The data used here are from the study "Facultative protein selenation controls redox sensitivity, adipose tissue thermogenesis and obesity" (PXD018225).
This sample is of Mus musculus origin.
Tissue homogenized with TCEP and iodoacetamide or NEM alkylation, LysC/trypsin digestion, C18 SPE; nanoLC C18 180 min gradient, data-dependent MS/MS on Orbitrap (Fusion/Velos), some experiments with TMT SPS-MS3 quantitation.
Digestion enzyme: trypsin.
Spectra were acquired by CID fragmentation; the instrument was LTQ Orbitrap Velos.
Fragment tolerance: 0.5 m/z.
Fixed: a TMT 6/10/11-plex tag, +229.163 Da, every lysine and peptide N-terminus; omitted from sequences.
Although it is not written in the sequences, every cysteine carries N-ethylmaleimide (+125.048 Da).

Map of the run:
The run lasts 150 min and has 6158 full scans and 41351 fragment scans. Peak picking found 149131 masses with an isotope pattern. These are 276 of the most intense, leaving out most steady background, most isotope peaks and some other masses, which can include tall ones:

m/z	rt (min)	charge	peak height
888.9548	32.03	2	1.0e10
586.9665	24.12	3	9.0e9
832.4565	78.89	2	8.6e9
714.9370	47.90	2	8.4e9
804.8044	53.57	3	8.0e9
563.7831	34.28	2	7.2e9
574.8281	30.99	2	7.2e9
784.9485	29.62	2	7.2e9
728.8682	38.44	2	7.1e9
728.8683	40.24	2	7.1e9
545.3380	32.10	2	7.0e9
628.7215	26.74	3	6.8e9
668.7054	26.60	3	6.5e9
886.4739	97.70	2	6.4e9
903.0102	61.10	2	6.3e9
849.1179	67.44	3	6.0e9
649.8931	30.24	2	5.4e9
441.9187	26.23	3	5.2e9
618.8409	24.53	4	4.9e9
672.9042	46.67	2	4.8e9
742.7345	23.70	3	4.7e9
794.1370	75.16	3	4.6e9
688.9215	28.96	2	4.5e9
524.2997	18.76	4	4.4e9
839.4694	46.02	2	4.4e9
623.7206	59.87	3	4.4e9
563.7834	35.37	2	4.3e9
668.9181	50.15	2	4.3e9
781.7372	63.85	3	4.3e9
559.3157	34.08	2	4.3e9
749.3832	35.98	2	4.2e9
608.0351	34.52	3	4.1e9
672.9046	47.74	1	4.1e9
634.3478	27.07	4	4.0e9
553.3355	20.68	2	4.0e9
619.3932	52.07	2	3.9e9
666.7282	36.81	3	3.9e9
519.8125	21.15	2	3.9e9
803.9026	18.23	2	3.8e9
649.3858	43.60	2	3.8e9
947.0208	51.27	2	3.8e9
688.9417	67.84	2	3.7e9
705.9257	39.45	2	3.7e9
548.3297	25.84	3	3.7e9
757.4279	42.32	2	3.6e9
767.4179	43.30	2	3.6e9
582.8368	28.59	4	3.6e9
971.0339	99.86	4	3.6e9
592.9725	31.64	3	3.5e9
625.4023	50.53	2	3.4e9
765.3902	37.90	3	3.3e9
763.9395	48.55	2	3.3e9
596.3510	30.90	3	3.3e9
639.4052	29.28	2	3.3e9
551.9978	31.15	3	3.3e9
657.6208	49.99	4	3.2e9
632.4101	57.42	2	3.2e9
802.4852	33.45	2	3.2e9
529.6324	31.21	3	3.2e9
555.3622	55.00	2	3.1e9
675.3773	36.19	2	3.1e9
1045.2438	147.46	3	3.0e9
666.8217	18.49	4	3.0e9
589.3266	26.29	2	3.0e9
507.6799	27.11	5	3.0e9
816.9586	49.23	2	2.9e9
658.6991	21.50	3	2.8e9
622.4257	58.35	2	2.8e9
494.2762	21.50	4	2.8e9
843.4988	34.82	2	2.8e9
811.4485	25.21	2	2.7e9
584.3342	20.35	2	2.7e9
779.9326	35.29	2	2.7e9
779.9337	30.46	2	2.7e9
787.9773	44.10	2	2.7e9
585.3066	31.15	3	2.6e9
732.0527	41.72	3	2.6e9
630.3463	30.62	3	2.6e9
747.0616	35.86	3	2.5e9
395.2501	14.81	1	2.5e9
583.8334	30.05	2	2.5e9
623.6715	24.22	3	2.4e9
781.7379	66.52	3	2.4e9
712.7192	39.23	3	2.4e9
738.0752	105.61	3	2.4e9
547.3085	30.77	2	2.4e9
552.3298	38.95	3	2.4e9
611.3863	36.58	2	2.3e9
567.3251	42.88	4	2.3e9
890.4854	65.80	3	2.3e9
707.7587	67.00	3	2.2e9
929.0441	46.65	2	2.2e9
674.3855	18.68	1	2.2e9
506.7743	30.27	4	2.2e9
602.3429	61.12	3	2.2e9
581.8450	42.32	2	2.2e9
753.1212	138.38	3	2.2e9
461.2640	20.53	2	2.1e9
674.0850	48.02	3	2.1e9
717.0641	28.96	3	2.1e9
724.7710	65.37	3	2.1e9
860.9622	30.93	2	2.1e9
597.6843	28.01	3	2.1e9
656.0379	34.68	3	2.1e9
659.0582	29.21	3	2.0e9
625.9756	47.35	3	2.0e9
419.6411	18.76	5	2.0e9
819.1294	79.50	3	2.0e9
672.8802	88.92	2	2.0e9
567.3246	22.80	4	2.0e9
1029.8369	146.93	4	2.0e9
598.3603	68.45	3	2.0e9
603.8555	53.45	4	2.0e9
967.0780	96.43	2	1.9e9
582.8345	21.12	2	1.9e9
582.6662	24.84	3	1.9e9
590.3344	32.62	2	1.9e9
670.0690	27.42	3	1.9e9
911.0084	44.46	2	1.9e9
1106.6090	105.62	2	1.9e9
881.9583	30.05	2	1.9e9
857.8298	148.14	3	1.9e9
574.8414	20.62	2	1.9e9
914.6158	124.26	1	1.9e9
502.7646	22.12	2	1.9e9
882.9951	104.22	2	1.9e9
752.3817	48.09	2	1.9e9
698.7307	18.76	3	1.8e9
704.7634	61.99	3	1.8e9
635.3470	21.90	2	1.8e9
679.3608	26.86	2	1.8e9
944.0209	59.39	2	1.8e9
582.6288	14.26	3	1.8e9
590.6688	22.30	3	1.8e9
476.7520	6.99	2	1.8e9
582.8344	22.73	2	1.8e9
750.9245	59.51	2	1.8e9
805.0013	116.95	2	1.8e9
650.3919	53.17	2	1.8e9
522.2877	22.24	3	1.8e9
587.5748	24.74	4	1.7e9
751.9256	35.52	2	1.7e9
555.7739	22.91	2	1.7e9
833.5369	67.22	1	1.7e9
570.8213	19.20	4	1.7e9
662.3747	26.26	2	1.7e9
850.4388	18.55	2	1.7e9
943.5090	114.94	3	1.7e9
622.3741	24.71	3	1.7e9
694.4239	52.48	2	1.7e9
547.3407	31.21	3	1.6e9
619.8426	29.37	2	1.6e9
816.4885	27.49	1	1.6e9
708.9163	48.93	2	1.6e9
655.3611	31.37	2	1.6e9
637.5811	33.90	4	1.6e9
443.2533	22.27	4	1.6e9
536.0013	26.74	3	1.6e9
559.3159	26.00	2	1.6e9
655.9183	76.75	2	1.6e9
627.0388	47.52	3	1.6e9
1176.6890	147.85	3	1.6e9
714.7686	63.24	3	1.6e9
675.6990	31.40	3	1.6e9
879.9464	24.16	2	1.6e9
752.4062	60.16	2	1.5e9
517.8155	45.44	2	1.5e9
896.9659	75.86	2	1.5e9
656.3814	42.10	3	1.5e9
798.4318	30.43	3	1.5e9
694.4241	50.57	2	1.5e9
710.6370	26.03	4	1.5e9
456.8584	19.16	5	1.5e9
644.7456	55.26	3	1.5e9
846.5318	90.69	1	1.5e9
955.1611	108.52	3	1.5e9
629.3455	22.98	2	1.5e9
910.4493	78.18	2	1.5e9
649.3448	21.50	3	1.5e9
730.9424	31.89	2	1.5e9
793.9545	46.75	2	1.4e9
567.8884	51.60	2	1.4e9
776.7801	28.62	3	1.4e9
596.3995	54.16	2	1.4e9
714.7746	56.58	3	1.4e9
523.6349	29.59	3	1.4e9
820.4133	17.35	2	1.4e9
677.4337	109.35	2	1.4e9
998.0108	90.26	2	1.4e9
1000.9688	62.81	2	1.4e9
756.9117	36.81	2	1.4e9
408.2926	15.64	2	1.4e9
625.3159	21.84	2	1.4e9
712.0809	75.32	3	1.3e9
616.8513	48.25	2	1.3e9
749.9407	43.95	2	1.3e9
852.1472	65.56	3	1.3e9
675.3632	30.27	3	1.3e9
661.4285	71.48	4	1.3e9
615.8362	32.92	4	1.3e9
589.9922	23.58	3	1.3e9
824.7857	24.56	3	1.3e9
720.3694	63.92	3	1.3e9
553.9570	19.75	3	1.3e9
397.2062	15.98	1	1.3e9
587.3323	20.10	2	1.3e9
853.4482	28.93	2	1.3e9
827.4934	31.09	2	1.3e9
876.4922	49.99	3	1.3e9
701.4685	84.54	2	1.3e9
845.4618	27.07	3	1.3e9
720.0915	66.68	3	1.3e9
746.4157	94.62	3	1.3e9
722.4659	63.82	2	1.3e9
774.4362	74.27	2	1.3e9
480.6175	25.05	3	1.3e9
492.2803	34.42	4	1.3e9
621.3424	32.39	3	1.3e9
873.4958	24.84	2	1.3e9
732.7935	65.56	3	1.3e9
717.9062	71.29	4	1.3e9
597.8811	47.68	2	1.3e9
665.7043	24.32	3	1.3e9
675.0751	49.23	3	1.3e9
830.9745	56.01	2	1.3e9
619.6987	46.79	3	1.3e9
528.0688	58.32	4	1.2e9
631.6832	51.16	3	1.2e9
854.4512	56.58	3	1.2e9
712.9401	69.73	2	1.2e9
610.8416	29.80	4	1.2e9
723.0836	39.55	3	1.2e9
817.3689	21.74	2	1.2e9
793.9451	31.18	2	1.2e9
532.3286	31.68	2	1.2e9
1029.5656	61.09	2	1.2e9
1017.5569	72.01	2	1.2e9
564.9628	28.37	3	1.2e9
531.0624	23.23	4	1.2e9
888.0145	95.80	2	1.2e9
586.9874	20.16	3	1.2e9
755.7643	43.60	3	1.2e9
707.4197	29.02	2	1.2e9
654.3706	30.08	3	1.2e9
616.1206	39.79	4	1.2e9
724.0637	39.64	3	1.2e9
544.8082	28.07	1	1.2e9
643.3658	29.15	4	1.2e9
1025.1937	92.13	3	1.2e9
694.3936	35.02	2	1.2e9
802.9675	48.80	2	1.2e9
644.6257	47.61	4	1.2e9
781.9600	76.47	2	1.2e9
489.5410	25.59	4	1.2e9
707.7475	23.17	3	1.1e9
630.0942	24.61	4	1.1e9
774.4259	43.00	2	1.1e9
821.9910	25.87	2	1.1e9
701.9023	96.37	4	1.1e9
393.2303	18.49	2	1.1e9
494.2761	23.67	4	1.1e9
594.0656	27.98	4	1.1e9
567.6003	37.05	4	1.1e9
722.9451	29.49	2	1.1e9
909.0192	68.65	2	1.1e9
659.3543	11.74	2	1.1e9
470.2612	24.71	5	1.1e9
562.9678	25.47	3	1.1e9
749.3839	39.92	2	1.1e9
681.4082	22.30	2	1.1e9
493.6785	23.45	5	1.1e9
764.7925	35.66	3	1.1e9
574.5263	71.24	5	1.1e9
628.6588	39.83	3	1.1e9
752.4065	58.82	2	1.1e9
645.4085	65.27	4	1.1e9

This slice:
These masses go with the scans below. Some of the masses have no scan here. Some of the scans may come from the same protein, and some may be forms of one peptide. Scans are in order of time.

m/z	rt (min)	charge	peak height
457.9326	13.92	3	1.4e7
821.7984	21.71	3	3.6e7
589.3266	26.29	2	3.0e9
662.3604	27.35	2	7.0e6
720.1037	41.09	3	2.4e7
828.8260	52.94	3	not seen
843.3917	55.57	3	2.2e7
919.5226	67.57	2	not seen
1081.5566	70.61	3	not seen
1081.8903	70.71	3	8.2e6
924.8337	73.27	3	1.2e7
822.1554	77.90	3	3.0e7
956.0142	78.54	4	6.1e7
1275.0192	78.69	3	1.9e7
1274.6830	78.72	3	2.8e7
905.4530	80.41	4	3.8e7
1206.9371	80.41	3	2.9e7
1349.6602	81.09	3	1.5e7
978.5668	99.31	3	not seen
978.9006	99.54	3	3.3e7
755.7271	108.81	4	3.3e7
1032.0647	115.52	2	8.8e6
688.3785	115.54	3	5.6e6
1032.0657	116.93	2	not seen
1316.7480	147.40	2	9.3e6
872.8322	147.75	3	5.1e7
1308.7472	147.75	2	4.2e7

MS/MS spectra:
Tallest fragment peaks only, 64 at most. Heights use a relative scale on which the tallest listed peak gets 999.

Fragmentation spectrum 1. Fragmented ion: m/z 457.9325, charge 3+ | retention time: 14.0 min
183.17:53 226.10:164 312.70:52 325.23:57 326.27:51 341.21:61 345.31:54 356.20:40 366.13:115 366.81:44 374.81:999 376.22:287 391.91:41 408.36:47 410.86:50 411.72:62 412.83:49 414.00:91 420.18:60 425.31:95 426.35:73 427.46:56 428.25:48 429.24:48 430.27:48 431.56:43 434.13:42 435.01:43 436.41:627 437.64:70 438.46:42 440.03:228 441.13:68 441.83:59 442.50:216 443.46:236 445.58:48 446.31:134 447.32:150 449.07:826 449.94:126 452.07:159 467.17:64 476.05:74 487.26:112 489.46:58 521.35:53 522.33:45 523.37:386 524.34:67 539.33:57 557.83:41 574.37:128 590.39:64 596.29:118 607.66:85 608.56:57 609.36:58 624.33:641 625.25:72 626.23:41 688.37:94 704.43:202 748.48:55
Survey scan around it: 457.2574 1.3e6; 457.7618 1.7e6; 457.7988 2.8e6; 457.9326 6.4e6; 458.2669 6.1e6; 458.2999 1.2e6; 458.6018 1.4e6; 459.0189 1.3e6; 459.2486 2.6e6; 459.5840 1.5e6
Ions assigned: [(345.31, "b1"), (374.81, "y4^2"), (376.22, "y1"), (425.31, "b6^2"), (443.46, "y5^2"), (452.07, "precursor-H2O^3"), (487.26, "b3"), (523.37, "y2"), (524.34, "y2 13C"), (624.33, "b4"), (625.25, "b4 13C"), (748.48, "y4")]
Peptide matches:
- DAAHPQFK (confidence 80%)

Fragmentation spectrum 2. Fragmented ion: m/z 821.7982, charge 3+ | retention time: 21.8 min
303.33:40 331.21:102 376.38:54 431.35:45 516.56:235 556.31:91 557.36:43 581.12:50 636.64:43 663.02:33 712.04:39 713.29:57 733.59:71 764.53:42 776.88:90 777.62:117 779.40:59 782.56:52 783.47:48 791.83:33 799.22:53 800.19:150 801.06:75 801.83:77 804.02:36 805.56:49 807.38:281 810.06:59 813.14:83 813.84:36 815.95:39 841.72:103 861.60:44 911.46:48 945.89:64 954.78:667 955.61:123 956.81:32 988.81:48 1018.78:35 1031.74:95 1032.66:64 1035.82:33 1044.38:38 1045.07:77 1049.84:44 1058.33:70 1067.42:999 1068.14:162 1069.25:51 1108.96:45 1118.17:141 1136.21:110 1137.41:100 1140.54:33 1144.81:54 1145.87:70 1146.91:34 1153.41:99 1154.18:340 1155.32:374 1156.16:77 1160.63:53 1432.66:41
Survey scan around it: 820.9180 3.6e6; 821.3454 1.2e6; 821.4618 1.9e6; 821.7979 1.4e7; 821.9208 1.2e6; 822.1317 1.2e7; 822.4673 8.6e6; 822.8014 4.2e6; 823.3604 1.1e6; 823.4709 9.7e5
Ions assigned: [(303.33, "a1"), (331.21, "b1"), (376.38, "y1"), (431.35, "y3^2"), (516.56, "y5^2"), (556.31, "b3"), (557.36, "b3 13C"), (733.59, "y2"), (776.88, "y10^2"), (782.56, "b5"), (841.72, "y11^2"), (861.60, "y3"), (911.46, "b6"), (954.78, "y13^2"), (1018.78, "y14^2"), (1031.74, "y5"), (1032.66, "y5 13C"), (1067.42, "y15^2"), (1140.54, "b9"), (1160.63, "y6"), (1432.66, "b11")]
Peptide matches:
- TPQPEEGATYEGIQKK (confidence 99%)

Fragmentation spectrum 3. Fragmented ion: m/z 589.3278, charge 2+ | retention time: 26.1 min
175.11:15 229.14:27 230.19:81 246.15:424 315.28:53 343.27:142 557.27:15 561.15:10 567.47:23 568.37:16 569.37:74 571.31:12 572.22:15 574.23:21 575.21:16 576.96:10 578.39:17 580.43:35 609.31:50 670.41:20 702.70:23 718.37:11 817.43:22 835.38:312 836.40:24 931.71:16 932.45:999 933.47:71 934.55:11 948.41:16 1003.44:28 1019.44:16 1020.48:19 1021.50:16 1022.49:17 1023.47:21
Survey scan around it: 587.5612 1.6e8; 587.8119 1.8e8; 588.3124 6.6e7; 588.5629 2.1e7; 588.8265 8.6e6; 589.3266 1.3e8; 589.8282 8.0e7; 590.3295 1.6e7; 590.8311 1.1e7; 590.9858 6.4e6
Ions assigned: nothing assigned
Peptide matches: not identified

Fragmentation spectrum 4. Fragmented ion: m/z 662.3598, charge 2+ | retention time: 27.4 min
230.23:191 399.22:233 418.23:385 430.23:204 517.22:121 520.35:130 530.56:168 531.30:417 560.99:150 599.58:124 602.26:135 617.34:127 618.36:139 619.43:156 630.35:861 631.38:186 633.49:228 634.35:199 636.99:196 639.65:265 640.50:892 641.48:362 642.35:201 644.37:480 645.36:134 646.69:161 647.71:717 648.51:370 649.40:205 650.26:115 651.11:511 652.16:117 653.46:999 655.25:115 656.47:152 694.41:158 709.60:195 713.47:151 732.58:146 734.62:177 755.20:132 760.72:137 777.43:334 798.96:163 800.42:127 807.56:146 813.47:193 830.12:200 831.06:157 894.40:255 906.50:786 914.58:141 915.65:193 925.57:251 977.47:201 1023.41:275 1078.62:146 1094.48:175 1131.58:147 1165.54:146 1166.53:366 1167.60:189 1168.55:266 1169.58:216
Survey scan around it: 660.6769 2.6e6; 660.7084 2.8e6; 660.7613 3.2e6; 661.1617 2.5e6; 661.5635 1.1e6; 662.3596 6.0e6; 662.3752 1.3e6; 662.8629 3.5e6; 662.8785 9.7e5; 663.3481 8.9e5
Ions assigned: [(418.23, "y4"), (430.23, "b2"), (517.22, "b3"), (602.26, "a4"), (630.35, "b4"), (631.38, "b4 13C"), (653.46, "precursor-H2O^2"), (694.41, "y6"), (777.43, "b5"), (807.56, "y7"), (894.40, "y8"), (906.50, "b6"), (977.47, "b7"), (1023.41, "y9"), (1078.62, "b8"), (1131.58, "b9-H2O")]
Peptide matches:
- AESIFEATAR (confidence 99%)

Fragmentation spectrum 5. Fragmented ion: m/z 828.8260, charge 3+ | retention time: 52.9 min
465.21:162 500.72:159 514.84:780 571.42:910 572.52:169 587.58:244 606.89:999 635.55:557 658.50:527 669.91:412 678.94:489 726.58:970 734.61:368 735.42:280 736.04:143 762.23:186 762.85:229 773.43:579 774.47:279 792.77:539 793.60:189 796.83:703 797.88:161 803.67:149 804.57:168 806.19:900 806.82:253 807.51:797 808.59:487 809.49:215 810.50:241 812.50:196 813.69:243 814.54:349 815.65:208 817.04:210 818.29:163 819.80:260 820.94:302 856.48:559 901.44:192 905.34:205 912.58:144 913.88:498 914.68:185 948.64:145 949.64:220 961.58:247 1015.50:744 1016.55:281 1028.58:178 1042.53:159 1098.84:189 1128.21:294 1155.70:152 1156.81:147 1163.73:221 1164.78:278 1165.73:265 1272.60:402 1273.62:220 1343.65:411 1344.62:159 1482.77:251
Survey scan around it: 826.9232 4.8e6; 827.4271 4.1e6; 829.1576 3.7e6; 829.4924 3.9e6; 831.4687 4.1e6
Ions assigned: [(465.21, "b5^2"), (514.84, "b6^2"), (571.42, "b7^2"), (606.89, "b8^2"), (635.55, "b9^2"), (658.50, "y6"), (669.91, "b10-H2O^2"), (678.94, "b10^2"), (726.58, "b11-H2O^2"), (773.43, "y7"), (774.47, "y7 13C"), (792.77, "b12^2"), (810.50, "b4-H2O"), (856.48, "b13^2"), (901.44, "y8"), (912.58, "b5-NH3"), (913.88, "b14^2"), (949.64, "y19^2"), (1015.50, "y9"), (1016.55, "y9 13C"), (1028.58, "b6"), (1042.53, "b17^2"), (1155.70, "b19^2"), (1272.60, "y12"), (1273.62, "y12 13C"), (1343.65, "y13"), (1344.62, "y13 13C")]
Peptide matches:
- KPGSTVIAGSINQN(deam)GSLLIR (confidence 95%)

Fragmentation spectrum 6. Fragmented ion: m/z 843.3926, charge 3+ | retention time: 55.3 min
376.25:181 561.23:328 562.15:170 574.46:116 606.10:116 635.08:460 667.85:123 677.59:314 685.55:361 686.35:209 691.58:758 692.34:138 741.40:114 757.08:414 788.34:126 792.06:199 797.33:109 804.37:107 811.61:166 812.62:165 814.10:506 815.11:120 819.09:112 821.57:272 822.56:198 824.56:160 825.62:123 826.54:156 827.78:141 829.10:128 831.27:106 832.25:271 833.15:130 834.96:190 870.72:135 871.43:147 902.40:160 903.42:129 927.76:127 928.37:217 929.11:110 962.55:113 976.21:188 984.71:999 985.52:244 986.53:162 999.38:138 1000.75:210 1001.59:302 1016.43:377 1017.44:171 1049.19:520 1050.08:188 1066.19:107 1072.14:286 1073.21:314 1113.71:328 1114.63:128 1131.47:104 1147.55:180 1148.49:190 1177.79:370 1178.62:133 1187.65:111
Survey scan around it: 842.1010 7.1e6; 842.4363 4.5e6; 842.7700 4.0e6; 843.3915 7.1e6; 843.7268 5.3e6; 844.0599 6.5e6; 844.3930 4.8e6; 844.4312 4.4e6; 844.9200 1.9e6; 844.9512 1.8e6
Ions assigned: [(561.23, "y4"), (574.46, "y9^2"), (635.08, "b9^2"), (691.58, "b10^2"), (757.08, "b11^2"), (788.34, "y6"), (797.33, "b5"), (814.10, "b12^2"), (902.40, "y7"), (984.71, "b15^2"), (1016.43, "y8"), (1017.44, "y8 13C"), (1049.19, "b16^2"), (1113.71, "b17^2"), (1147.55, "y9"), (1177.79, "b18^2")]
Peptide matches:
- HPDFADACGLMNNNIEEQR (confidence 99%)

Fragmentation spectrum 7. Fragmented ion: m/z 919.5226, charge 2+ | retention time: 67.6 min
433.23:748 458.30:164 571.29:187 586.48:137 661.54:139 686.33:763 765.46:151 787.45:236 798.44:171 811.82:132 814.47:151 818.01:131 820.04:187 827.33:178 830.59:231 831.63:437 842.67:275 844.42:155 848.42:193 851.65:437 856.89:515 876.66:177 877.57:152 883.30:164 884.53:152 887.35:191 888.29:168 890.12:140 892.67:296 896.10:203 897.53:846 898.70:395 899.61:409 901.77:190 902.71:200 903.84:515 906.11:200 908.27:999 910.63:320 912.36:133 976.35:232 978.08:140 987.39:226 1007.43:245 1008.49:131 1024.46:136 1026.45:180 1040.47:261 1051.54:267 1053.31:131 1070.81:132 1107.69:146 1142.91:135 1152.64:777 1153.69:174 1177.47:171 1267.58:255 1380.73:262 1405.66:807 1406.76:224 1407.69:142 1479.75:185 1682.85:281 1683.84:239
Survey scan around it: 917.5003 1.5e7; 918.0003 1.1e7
Ions assigned: [(433.23, "y2"), (458.30, "b2"), (571.29, "b3"), (686.33, "b4"), (787.45, "b5"), (814.47, "y6-NH3"), (831.63, "y6"), (844.42, "b6"), (910.63, "precursor-H2O^2"), (1007.43, "b7"), (1008.49, "b7 13C"), (1051.54, "y8"), (1152.64, "y9"), (1153.69, "y9 13C"), (1177.47, "b9"), (1267.58, "y10"), (1380.73, "y11"), (1405.66, "b11"), (1406.76, "b11 13C"), (1479.75, "y12")]
Peptide matches:
- EVIDTGYGILDGK (confidence 99%)

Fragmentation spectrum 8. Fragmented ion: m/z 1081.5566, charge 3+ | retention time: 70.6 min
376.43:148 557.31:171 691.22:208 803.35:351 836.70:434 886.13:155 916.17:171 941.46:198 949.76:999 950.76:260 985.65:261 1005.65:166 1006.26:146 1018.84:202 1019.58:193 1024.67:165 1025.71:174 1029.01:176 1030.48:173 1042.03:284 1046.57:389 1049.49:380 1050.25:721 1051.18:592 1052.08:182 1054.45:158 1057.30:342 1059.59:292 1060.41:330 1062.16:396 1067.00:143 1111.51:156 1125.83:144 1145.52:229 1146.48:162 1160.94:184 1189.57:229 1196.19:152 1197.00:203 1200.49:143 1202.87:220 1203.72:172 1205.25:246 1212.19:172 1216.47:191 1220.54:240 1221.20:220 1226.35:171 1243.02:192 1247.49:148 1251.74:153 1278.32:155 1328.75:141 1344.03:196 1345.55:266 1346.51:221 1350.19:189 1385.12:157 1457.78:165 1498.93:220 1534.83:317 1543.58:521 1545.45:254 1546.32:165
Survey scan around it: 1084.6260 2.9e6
Ions assigned: [(376.43, "y1"), (557.31, "b2"), (691.22, "y4"), (803.35, "b4"), (836.70, "y10^2"), (949.76, "y12^2"), (1030.48, "b6"), (1046.57, "b13^2"), (1049.49, "y14^2"), (1111.51, "b14^2"), (1145.52, "b7"), (1146.48, "b7 13C"), (1220.54, "y17^2"), (1278.32, "y18^2"), (1344.03, "y19^2"), (1345.55, "b9"), (1346.51, "b9 13C"), (1385.12, "b19^2"), (1457.78, "y20^2")]
Peptide matches:
- VCMDLNDTVPEYKETTEESVK (confidence 99%)

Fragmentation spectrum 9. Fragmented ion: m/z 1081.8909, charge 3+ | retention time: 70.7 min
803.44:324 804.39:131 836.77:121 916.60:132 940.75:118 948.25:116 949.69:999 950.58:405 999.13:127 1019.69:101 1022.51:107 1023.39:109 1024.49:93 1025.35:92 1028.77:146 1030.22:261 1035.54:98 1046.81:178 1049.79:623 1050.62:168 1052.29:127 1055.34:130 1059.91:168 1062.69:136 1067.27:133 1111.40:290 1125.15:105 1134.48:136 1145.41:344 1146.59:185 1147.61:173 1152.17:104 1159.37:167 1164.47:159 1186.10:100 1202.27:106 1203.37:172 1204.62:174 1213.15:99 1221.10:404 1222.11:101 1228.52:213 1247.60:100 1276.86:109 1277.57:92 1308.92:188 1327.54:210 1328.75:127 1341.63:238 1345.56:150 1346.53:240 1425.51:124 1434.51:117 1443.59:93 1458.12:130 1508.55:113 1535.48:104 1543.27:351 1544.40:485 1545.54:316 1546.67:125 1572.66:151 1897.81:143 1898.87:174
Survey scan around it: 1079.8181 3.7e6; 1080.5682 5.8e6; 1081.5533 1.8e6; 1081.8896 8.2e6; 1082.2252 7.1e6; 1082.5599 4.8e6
Ions assigned: [(803.44, "b4"), (804.39, "b4 13C"), (836.77, "y10^2"), (916.60, "b5"), (949.69, "y12^2"), (999.13, "y13^2"), (1022.51, "y7"), (1049.79, "y14^2"), (1221.10, "y17^2"), (1247.60, "b8"), (1277.57, "b17^2"), (1341.63, "b18^2"), (1346.53, "b9"), (1443.59, "b10"), (1458.12, "y20^2"), (1572.66, "b11")]
Peptide matches:
- VCMDLN(deam)DTVPEYKETTEESVK (confidence 50%)
- VCMDLNDTVPEYKETTEESVK picked at isotope +1 (confidence 40%)

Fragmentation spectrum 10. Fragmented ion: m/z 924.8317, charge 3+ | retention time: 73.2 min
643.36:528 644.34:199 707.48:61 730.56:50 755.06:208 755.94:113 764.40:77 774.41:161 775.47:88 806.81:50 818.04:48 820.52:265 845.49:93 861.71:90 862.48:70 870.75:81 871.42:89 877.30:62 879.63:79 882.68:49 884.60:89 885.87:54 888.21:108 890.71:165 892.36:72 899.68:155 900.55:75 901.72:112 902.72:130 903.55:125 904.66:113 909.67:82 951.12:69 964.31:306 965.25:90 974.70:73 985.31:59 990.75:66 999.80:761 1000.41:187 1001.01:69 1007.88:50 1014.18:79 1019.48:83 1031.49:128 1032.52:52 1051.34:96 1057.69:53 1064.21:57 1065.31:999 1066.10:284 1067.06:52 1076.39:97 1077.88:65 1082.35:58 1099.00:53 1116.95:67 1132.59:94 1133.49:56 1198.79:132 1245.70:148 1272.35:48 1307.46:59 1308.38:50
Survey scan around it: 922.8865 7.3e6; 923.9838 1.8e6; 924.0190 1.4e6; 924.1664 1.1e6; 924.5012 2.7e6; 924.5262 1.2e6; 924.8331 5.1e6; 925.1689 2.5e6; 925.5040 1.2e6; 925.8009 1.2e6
Ions assigned: [(643.36, "y4"), (644.34, "y4 13C"), (707.48, "b11^2"), (755.06, "b12-H2O^2"), (774.41, "y5"), (775.47, "y5 13C"), (820.52, "b13^2"), (845.49, "y6"), (871.42, "b14^2"), (899.68, "b15^2"), (964.31, "b16^2"), (999.80, "b17^2"), (1031.49, "y8"), (1032.52, "y8 13C"), (1065.31, "b18^2"), (1132.59, "y9"), (1133.49, "y9 13C"), (1198.79, "b21^2"), (1245.70, "y10")]
Peptide matches:
- VIEGHSMVDESLITGEAMPVAK picked at isotope +1 (confidence 90%)

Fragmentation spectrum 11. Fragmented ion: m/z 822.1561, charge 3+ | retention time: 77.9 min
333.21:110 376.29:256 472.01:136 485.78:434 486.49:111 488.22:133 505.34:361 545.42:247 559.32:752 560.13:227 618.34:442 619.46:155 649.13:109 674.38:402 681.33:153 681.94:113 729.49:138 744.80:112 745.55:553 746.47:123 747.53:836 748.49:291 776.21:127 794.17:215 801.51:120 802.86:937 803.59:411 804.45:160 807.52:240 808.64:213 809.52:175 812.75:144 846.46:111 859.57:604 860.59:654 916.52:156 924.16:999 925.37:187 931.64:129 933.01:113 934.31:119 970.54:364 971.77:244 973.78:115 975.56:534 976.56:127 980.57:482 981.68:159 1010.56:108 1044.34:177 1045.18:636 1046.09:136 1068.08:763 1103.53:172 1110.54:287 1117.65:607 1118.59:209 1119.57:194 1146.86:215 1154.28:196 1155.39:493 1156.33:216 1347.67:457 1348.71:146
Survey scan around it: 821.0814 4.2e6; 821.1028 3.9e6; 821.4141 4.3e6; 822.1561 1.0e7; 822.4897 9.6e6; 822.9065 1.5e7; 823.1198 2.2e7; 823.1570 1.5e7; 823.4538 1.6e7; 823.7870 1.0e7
Ions assigned: [(376.29, "y1"), (485.78, "b5^2"), (488.22, "y2-NH3 or y6^2"), (505.34, "y2"), (559.32, "a1 or b6^2"), (618.34, "y3"), (619.46, "y3 13C"), (674.38, "y9^2"), (681.33, "b8^2"), (729.49, "y4-H2O"), (745.55, "b9^2"), (747.53, "y4"), (748.49, "y4 13C"), (794.17, "b10-H2O^2"), (802.86, "b10^2"), (859.57, "b11^2"), (860.59, "y5"), (924.16, "b12^2"), (970.54, "b5"), (975.56, "y6"), (976.56, "y6 13C"), (980.57, "b13^2"), (1045.18, "b14^2"), (1103.53, "y7"), (1117.65, "b6"), (1118.59, "b6 13C"), (1347.67, "y9"), (1348.71, "y9 13C")]
Peptide matches:
- KVVGQFPFQDIELEK (confidence 99%)

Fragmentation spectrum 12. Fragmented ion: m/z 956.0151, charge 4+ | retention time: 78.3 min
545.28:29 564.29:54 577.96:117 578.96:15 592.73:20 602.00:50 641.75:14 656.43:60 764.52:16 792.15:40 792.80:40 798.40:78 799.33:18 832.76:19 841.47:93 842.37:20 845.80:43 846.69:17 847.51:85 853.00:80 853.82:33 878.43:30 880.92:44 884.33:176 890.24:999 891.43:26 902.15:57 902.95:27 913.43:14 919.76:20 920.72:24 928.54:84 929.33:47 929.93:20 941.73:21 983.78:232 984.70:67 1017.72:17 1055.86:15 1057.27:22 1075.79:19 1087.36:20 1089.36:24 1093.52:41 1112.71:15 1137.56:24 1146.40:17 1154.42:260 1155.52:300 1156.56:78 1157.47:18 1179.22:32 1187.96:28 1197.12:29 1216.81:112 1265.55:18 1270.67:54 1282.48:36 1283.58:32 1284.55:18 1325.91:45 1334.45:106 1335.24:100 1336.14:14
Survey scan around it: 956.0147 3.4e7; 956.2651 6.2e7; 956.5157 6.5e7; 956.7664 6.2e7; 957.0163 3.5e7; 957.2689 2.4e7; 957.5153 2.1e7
Ions assigned: [(545.28, "y5"), (577.96, "y10^2"), (847.51, "y23^3 or b20^3"), (890.24, "b21^3"), (902.15, "b13^2"), (928.54, "y17^2"), (983.78, "b14^2"), (1089.36, "b16^2"), (1154.42, "y10"), (1216.81, "b30^3"), (1282.48, "y11"), (1283.58, "y11 13C"), (1334.45, "b21^2")]
Peptide matches:
- SIGIQKPVGHVDIYPNGGTFQPGCNIGEAIR (confidence 90%)

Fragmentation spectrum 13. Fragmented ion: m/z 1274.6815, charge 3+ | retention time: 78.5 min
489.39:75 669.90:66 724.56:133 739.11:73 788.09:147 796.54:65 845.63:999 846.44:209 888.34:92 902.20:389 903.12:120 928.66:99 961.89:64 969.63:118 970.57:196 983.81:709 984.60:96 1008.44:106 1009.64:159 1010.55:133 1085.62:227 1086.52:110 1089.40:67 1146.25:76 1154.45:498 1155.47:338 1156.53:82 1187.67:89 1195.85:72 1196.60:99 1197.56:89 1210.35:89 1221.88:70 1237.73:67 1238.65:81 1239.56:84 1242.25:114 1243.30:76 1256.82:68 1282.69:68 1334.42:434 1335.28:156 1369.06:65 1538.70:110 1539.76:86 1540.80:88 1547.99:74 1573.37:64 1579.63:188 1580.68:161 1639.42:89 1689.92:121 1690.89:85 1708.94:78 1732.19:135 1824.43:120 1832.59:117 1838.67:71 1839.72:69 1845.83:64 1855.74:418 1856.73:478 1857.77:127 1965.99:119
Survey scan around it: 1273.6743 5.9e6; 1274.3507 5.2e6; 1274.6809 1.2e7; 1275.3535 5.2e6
Relative to scan 12, the neutral mass is about 0.99 Da heavier. Recurring here: that scan's b13^2, b14^2, b16^2, b21^2, y10, y11 and y17^2.
Ions assigned: [(669.90, "b9^2"), (788.09, "b11^2"), (845.63, "b12^2"), (902.20, "b13^2"), (928.66, "y17^2"), (983.81, "b14^2"), (1085.62, "b6"), (1086.52, "b6 13C"), (1089.40, "b16^2"), (1154.45, "y10"), (1155.47, "y10 13C"), (1282.69, "y11"), (1334.42, "b21^2"), (1369.06, "y25^2"), (1538.70, "y26-H2O^2"), (1547.99, "y26^2"), (1639.42, "b26^2"), (1689.92, "b12"), (1690.89, "b12 13C"), (1732.19, "b28^2"), (1824.43, "b30^2"), (1838.67, "y17-H2O"), (1965.99, "b14")]
Peptide matches:
- SIGIQKPVGHVDIYPN(deam)GGTFQPGCNIGEAIR (confidence 70%)
- SIGIQKPVGHVDIYPNGGTFQ(deam)PGCNIGEAIR (confidence 10%)
- SIGIQKPVGHVDIYPNGGTFQPGCN(deam)IGEAIR (confidence 10%)

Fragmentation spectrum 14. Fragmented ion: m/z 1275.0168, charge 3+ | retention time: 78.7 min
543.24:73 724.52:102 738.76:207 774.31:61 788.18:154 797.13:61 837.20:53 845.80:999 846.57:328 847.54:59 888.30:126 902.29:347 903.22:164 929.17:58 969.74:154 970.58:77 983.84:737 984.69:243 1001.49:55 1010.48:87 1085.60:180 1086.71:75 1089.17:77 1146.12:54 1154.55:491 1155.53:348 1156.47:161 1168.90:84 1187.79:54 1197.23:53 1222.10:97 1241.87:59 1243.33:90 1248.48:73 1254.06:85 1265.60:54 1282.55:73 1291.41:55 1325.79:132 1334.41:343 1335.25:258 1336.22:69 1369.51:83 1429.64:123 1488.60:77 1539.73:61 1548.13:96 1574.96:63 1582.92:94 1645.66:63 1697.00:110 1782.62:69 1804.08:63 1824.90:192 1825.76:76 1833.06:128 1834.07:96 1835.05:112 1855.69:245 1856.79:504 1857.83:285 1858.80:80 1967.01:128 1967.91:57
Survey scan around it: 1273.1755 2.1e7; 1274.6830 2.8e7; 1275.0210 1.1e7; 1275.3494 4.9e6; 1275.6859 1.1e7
Ions assigned: [(543.24, "b6^2"), (738.76, "b10^2"), (788.18, "b11^2"), (845.80, "b12^2"), (902.29, "b13^2"), (929.17, "y17^2"), (983.84, "b14^2"), (1001.49, "y18-H2O^2"), (1010.48, "y18^2"), (1085.60, "b6"), (1086.71, "b6 13C"), (1154.55, "y10"), (1155.53, "y10 13C"), (1197.23, "b19^2"), (1265.60, "y11-NH3"), (1282.55, "y11"), (1325.79, "b21-H2O^2"), (1334.41, "b21^2"), (1369.51, "y25^2"), (1429.64, "y12"), (1548.13, "y26^2"), (1574.96, "b11"), (1582.92, "b25^2"), (1697.00, "y29^2"), (1824.90, "b30^2"), (1856.79, "y17"), (1857.83, "y17 13C")]
Peptide matches:
- SIGIQKPVGHVDIYPN(deam)GGTFQPGCNIGEAIR picked at isotope +1 (confidence 75%)
- SIGIQKPVGHVDIYPNGGTFQPGCN(deam)IGEAIR picked at isotope +1 (confidence 10%)

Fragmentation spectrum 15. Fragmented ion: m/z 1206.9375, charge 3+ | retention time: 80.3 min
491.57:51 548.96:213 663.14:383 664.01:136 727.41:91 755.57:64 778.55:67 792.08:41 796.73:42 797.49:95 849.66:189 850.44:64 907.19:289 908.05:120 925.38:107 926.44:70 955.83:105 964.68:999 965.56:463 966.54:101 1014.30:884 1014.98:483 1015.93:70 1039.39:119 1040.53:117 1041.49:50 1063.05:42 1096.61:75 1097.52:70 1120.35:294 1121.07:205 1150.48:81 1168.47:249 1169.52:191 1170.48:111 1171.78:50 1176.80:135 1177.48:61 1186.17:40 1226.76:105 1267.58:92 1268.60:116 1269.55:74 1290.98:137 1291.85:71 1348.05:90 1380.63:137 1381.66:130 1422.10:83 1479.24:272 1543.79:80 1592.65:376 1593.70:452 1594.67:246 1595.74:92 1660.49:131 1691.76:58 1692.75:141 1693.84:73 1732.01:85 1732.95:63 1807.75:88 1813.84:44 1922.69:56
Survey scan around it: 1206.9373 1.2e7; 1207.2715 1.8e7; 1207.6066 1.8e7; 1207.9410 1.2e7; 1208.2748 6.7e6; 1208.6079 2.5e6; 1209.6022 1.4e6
Ions assigned: [(548.96, "b6^2"), (663.14, "y4"), (664.01, "y4 13C"), (727.41, "a3 or b9^2"), (755.57, "b3"), (792.08, "b10^2"), (796.73, "y12^2"), (849.66, "b11^2"), (925.38, "y6"), (926.44, "y6 13C"), (955.83, "b13-NH3^2 or b13-H2O^2"), (964.68, "b13^2"), (1014.30, "b14^2"), (1039.39, "y7"), (1096.61, "b6"), (1120.35, "b16^2"), (1150.48, "y8-H2O"), (1168.47, "y8"), (1169.52, "y8 13C"), (1176.80, "b17^2"), (1267.58, "y9"), (1290.98, "b19^2"), (1348.05, "b20^2"), (1380.63, "y10"), (1381.66, "y10 13C"), (1592.65, "y12"), (1593.70, "y12 13C"), (1691.76, "y13")]
Peptide matches:
- APKPEDIDEEDDDVPDLVENFDEASK (confidence 99%)

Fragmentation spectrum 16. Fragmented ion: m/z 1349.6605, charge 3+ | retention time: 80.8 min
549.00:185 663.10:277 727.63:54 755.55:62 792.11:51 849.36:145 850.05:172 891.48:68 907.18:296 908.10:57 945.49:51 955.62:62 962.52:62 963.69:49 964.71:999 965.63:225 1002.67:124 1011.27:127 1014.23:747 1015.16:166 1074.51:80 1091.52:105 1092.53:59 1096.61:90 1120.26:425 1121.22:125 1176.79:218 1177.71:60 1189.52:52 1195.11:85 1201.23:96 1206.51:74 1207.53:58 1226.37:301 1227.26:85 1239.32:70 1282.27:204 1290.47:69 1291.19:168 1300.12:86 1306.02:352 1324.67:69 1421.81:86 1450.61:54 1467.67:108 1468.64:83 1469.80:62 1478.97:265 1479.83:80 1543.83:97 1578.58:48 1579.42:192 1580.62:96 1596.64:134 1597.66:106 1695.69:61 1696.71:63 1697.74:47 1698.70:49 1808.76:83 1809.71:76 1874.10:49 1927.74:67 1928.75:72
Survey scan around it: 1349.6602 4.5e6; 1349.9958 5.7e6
Relative to scan 15, the neutral mass is about 428.17 Da heavier. Shared peaks include scan 15's b6, b6^2, b10^2, b11^2, b13^2, b14^2, b16^2 and b17^2. Shifted by that mass: that scan's y4 to 1091.52 (y8 here), y7 to 1467.67 (y11 here), y8 to 1596.64 (y12 here), y9 to 1695.69 (y13 here), y10 to 1808.76 (y14 here).
Ions assigned: [(549.00, "b6^2"), (663.10, "b8^2"), (755.55, "b3"), (792.11, "b10^2"), (849.36, "b11^2"), (891.48, "y6"), (907.18, "b12^2"), (945.49, "y7-NH3"), (964.71, "b13^2"), (1011.27, "y16^2"), (1014.23, "b14^2"), (1074.51, "y8-NH3"), (1091.52, "y8"), (1092.53, "y8 13C"), (1096.61, "b6"), (1120.26, "b16^2"), (1176.79, "b17^2"), (1189.52, "y9-NH3"), (1201.23, "b26^3"), (1206.51, "y9"), (1207.53, "y9 13C"), (1226.37, "b18^2"), (1290.47, "b19^2"), (1306.02, "b29^3"), (1324.67, "b8"), (1450.61, "y11-NH3"), (1467.67, "y11"), (1468.64, "y11 13C"), (1478.97, "b22^2"), (1596.64, "y12"), (1597.66, "y12 13C"), (1695.69, "y13"), (1696.71, "y13 13C"), (1808.76, "y14"), (1809.71, "y14 13C"), (1874.10, "y29^2"), (1927.74, "b13"), (1928.75, "b13 13C")]
Peptide matches:
- APKPEDIDEEDDDVPDLVENFDEASKNEAN (confidence 99%)

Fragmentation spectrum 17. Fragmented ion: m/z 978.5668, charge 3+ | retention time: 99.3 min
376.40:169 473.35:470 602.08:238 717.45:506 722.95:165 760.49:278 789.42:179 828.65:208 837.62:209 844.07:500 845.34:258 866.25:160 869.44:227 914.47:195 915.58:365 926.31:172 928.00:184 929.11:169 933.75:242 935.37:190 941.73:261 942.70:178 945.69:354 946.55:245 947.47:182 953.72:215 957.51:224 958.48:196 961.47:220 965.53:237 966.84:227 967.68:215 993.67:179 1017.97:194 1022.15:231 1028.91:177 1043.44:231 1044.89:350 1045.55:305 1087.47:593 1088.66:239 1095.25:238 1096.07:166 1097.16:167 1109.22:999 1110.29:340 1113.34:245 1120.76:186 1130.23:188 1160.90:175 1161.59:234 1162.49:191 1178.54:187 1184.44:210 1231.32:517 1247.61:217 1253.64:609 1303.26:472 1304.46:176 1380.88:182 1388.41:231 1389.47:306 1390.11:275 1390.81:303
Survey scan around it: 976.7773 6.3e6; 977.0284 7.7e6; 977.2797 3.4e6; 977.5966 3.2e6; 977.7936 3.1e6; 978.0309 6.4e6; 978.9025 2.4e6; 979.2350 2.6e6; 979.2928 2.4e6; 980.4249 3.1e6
Ions assigned: [(376.40, "y1"), (473.35, "y2"), (602.08, "y6^2"), (717.45, "y4"), (722.95, "y8^2"), (760.49, "b5"), (844.07, "y10^2"), (845.34, "y5"), (869.44, "y18^3"), (965.53, "y12^2"), (1044.89, "b14^2"), (1087.47, "y14^2"), (1109.22, "b15^2"), (1161.59, "y15^2"), (1231.32, "b17^2"), (1247.61, "b9"), (1253.64, "y17^2"), (1303.26, "y18^2")]
Peptide matches:
- VVGQFPFQDIELEKQPFPK (confidence 99%)

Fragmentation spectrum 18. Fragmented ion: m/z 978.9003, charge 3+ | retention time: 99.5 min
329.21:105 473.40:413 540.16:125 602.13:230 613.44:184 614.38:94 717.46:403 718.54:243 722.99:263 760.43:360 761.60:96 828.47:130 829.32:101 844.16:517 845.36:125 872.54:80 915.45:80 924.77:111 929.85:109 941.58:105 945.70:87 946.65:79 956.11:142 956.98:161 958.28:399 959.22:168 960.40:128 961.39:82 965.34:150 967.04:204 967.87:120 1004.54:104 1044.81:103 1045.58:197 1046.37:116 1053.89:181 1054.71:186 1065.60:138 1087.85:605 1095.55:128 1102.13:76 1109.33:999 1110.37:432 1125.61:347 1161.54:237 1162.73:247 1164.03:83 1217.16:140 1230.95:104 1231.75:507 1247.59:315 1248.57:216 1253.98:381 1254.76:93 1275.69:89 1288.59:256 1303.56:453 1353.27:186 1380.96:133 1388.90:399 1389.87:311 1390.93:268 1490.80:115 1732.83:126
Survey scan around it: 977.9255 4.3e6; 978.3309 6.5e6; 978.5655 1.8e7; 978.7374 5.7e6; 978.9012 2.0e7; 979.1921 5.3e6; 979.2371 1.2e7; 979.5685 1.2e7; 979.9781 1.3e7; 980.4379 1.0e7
Ions assigned: [(329.21, "b1"), (473.40, "y2"), (602.13, "y6^2"), (613.44, "b4"), (614.38, "b4 13C"), (717.46, "y4"), (718.54, "y4 13C"), (722.99, "y8^2"), (760.43, "b5"), (761.60, "b5 13C"), (828.47, "y5-NH3"), (844.16, "y10^2"), (1004.54, "b7"), (1045.58, "b14^2"), (1087.85, "y14^2"), (1109.33, "b15^2"), (1161.54, "y15^2"), (1231.75, "b17^2"), (1253.98, "y17^2"), (1303.56, "y18^2"), (1490.80, "b11"), (1732.83, "b13")]
Peptide matches:
- VVGQFPFQ(deam)DIELEKQPFPK (confidence 45%)
- VVGQFPFQDIELEKQPFPK picked at isotope +1 (confidence 45%)

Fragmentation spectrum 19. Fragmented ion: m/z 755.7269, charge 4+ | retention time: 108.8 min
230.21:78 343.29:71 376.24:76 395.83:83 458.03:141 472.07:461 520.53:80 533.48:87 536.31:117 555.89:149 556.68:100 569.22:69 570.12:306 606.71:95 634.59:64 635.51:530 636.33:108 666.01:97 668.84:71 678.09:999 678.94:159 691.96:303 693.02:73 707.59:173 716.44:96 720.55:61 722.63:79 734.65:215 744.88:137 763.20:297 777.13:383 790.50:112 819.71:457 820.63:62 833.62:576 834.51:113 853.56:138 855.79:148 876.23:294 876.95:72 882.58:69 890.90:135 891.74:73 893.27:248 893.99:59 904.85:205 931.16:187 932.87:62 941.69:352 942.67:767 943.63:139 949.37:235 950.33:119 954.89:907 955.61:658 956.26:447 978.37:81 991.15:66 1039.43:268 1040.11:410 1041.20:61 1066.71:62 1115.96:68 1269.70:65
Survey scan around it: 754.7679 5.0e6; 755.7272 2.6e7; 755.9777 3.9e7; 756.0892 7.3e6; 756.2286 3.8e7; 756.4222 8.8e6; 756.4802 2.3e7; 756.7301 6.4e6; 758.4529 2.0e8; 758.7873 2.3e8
Ions assigned: [(343.29, "b1"), (376.24, "y1"), (395.83, "y3^2"), (472.07, "b4^2"), (520.53, "b5^2"), (533.48, "y5^2"), (570.12, "b6^2"), (635.51, "y7^2"), (678.09, "b8^2"), (691.96, "y8^2"), (716.44, "y2-NH3"), (734.65, "b9^2"), (763.20, "b10^2"), (777.13, "y10^2"), (790.50, "y3"), (819.71, "b11^2"), (833.62, "y11^2"), (855.79, "y17^3"), (876.23, "b12^2"), (890.90, "y12^2"), (893.27, "y18^3"), (904.85, "b13^2"), (941.69, "y13^2"), (942.67, "b4"), (943.63, "b4 13C"), (978.37, "b14^2"), (991.15, "y14^2"), (1040.11, "y15^2"), (1115.96, "b16^2"), (1269.70, "y7")]
Peptide matches:
- ILKEPVTDIGLLGFFQGKK (confidence 99%)

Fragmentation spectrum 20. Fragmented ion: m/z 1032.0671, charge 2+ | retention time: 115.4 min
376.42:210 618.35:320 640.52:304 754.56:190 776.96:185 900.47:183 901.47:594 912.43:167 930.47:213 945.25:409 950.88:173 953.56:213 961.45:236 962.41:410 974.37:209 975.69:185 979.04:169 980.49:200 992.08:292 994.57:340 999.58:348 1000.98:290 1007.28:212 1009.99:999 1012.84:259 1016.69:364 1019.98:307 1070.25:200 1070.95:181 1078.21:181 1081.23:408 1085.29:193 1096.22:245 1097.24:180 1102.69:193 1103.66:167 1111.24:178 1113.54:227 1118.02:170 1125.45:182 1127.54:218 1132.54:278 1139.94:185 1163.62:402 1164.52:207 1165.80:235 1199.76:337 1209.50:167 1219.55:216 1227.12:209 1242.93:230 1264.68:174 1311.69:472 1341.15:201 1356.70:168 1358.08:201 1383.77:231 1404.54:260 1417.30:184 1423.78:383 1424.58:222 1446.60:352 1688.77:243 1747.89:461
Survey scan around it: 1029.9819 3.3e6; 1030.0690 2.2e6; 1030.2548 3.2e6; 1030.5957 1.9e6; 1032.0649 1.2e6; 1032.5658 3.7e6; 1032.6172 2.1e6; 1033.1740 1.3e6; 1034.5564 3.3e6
Ions assigned: [(376.42, "y1"), (618.35, "y3"), (640.52, "b4"), (961.45, "y5"), (1102.69, "b8"), (1103.66, "b8 13C"), (1163.62, "y7"), (1164.52, "y7 13C"), (1423.78, "y9")]
Peptide matches:
- SPLIIFSDCDLEK (confidence 90%)

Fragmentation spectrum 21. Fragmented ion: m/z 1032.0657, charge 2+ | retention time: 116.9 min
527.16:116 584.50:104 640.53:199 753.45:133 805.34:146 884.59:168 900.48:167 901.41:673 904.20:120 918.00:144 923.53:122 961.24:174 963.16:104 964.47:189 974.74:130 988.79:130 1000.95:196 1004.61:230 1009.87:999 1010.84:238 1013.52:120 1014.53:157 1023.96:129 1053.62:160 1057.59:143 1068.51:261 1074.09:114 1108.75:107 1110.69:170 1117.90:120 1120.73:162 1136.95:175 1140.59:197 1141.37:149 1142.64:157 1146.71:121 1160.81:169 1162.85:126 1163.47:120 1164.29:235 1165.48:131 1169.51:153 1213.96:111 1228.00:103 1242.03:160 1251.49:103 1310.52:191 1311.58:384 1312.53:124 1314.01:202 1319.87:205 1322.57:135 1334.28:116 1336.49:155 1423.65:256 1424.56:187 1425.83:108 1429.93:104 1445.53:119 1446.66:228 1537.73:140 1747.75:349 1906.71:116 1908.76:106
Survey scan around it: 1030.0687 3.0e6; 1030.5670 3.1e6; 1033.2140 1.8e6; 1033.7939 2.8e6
Ions assigned: [(527.16, "b3"), (753.45, "b5"), (900.48, "b6"), (1163.47, "y7"), (1310.52, "y8"), (1423.65, "y9"), (1424.56, "y9 13C"), (1445.53, "b10")]
Peptide matches:
- SPLIIFSDCDLEK (confidence 90%)

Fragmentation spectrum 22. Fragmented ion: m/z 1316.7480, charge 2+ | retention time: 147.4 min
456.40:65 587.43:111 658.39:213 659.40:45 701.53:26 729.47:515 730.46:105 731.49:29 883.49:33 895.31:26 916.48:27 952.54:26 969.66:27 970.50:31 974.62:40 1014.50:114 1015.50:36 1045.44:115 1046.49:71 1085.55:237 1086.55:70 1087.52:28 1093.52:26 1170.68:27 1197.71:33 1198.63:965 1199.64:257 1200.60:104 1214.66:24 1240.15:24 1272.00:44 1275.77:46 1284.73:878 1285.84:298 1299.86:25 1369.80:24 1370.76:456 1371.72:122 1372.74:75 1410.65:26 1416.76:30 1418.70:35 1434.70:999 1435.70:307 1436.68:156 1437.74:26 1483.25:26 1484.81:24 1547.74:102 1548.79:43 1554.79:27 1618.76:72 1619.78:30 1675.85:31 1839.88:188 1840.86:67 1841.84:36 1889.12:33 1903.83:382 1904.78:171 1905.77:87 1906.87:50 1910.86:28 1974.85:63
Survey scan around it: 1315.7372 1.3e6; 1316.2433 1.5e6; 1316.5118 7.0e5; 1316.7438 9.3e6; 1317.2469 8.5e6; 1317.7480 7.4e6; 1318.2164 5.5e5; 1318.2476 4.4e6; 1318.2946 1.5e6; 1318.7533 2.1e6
Ions assigned: [(456.40, "b2"), (587.43, "b3"), (658.39, "b4"), (659.40, "b4 13C"), (729.47, "b5"), (730.46, "b5 13C"), (883.49, "b7"), (952.54, "y15^2"), (1014.50, "b8"), (1015.50, "b8 13C"), (1085.55, "b9"), (1086.55, "b9 13C"), (1093.52, "y7"), (1170.68, "a10"), (1198.63, "b10"), (1199.64, "b10 13C"), (1416.76, "y10-H2O"), (1434.70, "y10"), (1435.70, "y10 13C"), (1547.74, "y11"), (1548.79, "y11 13C"), (1618.76, "y12"), (1619.78, "y12 13C"), (1903.83, "y15"), (1904.78, "y15 13C"), (1974.85, "y16")]
Peptide matches:
- ILMAAPGMAIPPFIM(ox)NTLEK (confidence 90%)

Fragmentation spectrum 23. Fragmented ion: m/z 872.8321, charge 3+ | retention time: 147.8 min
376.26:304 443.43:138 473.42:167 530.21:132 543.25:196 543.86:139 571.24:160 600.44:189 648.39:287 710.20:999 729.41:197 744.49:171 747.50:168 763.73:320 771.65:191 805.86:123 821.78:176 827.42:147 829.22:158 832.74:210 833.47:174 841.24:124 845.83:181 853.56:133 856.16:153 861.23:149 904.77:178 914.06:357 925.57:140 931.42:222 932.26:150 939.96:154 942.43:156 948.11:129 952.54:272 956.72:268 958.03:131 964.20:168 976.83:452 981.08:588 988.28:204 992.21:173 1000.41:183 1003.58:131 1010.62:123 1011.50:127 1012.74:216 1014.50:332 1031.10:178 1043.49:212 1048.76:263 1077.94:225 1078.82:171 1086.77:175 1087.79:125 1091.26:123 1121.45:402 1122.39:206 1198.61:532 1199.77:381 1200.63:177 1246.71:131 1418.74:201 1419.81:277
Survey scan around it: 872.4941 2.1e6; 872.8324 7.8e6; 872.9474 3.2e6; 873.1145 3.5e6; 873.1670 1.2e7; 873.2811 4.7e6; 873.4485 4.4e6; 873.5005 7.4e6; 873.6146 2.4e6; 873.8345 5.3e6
Against scan 22, the neutral mass is about 16.01 Da lighter. Recurring here: that scan's b5, b8 and b10. Shifted by that mass: scan 22's y10 to 1418.74.
Ions assigned: [(376.26, "y1"), (648.39, "b11^2"), (710.20, "y10^2"), (729.41, "b5"), (827.42, "b14^2"), (833.47, "y5"), (1014.50, "b8"), (1121.45, "b19^2"), (1198.61, "b10"), (1199.77, "b10 13C"), (1418.74, "y10")]
Peptide matches:
- ILMAAPGMAIPPFIMNTLEK (confidence 90%)

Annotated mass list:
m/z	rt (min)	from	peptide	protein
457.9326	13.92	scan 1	DAAHPQFK (uncertain)	Isoc2b, if the peptide is right
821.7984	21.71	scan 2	TPQPEEGATYEGIQKK	Aldh1l2
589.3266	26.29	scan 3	unknown	-
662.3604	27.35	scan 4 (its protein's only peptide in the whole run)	AESIFEATAR	Gtpbp8 (rests on one peptide)
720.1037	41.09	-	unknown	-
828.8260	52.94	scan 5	KPGSTVIAGSINQN(deam)GSLLIR	Atp7a
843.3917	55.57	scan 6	HPDFADACGLMNNNIEEQR	Dnm1l
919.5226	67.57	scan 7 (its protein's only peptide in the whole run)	EVIDTGYGILDGK	Cnpy3 (rests on one peptide)
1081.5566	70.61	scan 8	VCMDLNDTVPEYKETTEESVK	Gda
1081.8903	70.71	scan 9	VCMDLN(deam)DTVPEYKETTEESVK (uncertain)	Gda
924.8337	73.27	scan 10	VIEGHSMVDESLITGEAMPVAK picked at isotope +1	Atp7a
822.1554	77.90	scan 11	KVVGQFPFQDIELEK	Exoc6b
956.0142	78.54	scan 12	SIGIQKPVGHVDIYPNGGTFQPGCNIGEAIR	Lpl
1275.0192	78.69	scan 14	SIGIQKPVGHVDIYPN(deam)GGTFQPGCNIGEAIR picked at isotope +1 (uncertain)	Lpl
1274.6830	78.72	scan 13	SIGIQKPVGHVDIYPN(deam)GGTFQPGCNIGEAIR (site uncertain)	Lpl
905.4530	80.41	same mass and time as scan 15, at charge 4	APKPEDIDEEDDDVPDLVENFDEASK	Btf3l4
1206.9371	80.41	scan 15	APKPEDIDEEDDDVPDLVENFDEASK	Btf3l4
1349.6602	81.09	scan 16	APKPEDIDEEDDDVPDLVENFDEASKNEAN	Btf3l4
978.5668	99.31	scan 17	VVGQFPFQDIELEKQPFPK	Exoc6b
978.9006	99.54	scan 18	VVGQFPFQ(deam)DIELEKQPFPK (uncertain)	Exoc6b
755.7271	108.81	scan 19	ILKEPVTDIGLLGFFQGKK	Isoc2b
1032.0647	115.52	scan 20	SPLIIFSDCDLEK	Aldh1l2
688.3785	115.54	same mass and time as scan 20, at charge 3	SPLIIFSDCDLEK	Aldh1l2
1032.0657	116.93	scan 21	SPLIIFSDCDLEK	Aldh1l2
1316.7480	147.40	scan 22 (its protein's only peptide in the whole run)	ILMAAPGMAIPPFIM(ox)NTLEK	Sfxn1 (rests on one peptide)
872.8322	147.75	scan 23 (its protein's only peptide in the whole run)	ILMAAPGMAIPPFIMNTLEK	Sfxn1 (rests on one peptide)
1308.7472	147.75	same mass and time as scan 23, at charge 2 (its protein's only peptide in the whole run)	ILMAAPGMAIPPFIMNTLEK	Sfxn1 (rests on one peptide)

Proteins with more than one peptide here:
- Scans 2, 20 and 21: 2 peptides of Mitochondrial 10-formyltetrahydrofolate dehydrogenase (Aldh1l2, Q8K009). These scans cover residues 213-228 and 699-711 of its 923 residues.
- Scans 5 and 10: 2 peptides of Copper-transporting ATPase 1 (Atp7a, Q64430). These scans cover residues 853-894 of its 1491 residues.
- Scans 11, 17 and 18: 2 peptides of Exocyst complex component 6B (Exoc6b, A6H5Z3). These scans cover residues 466-485 of its 810 residues.
- Scans 15 and 16: 2 peptides of Transcription factor BTF3 homolog 4 (Btf3l4, Q9CQH7). These scans cover residues 129-158 of its 158 residues.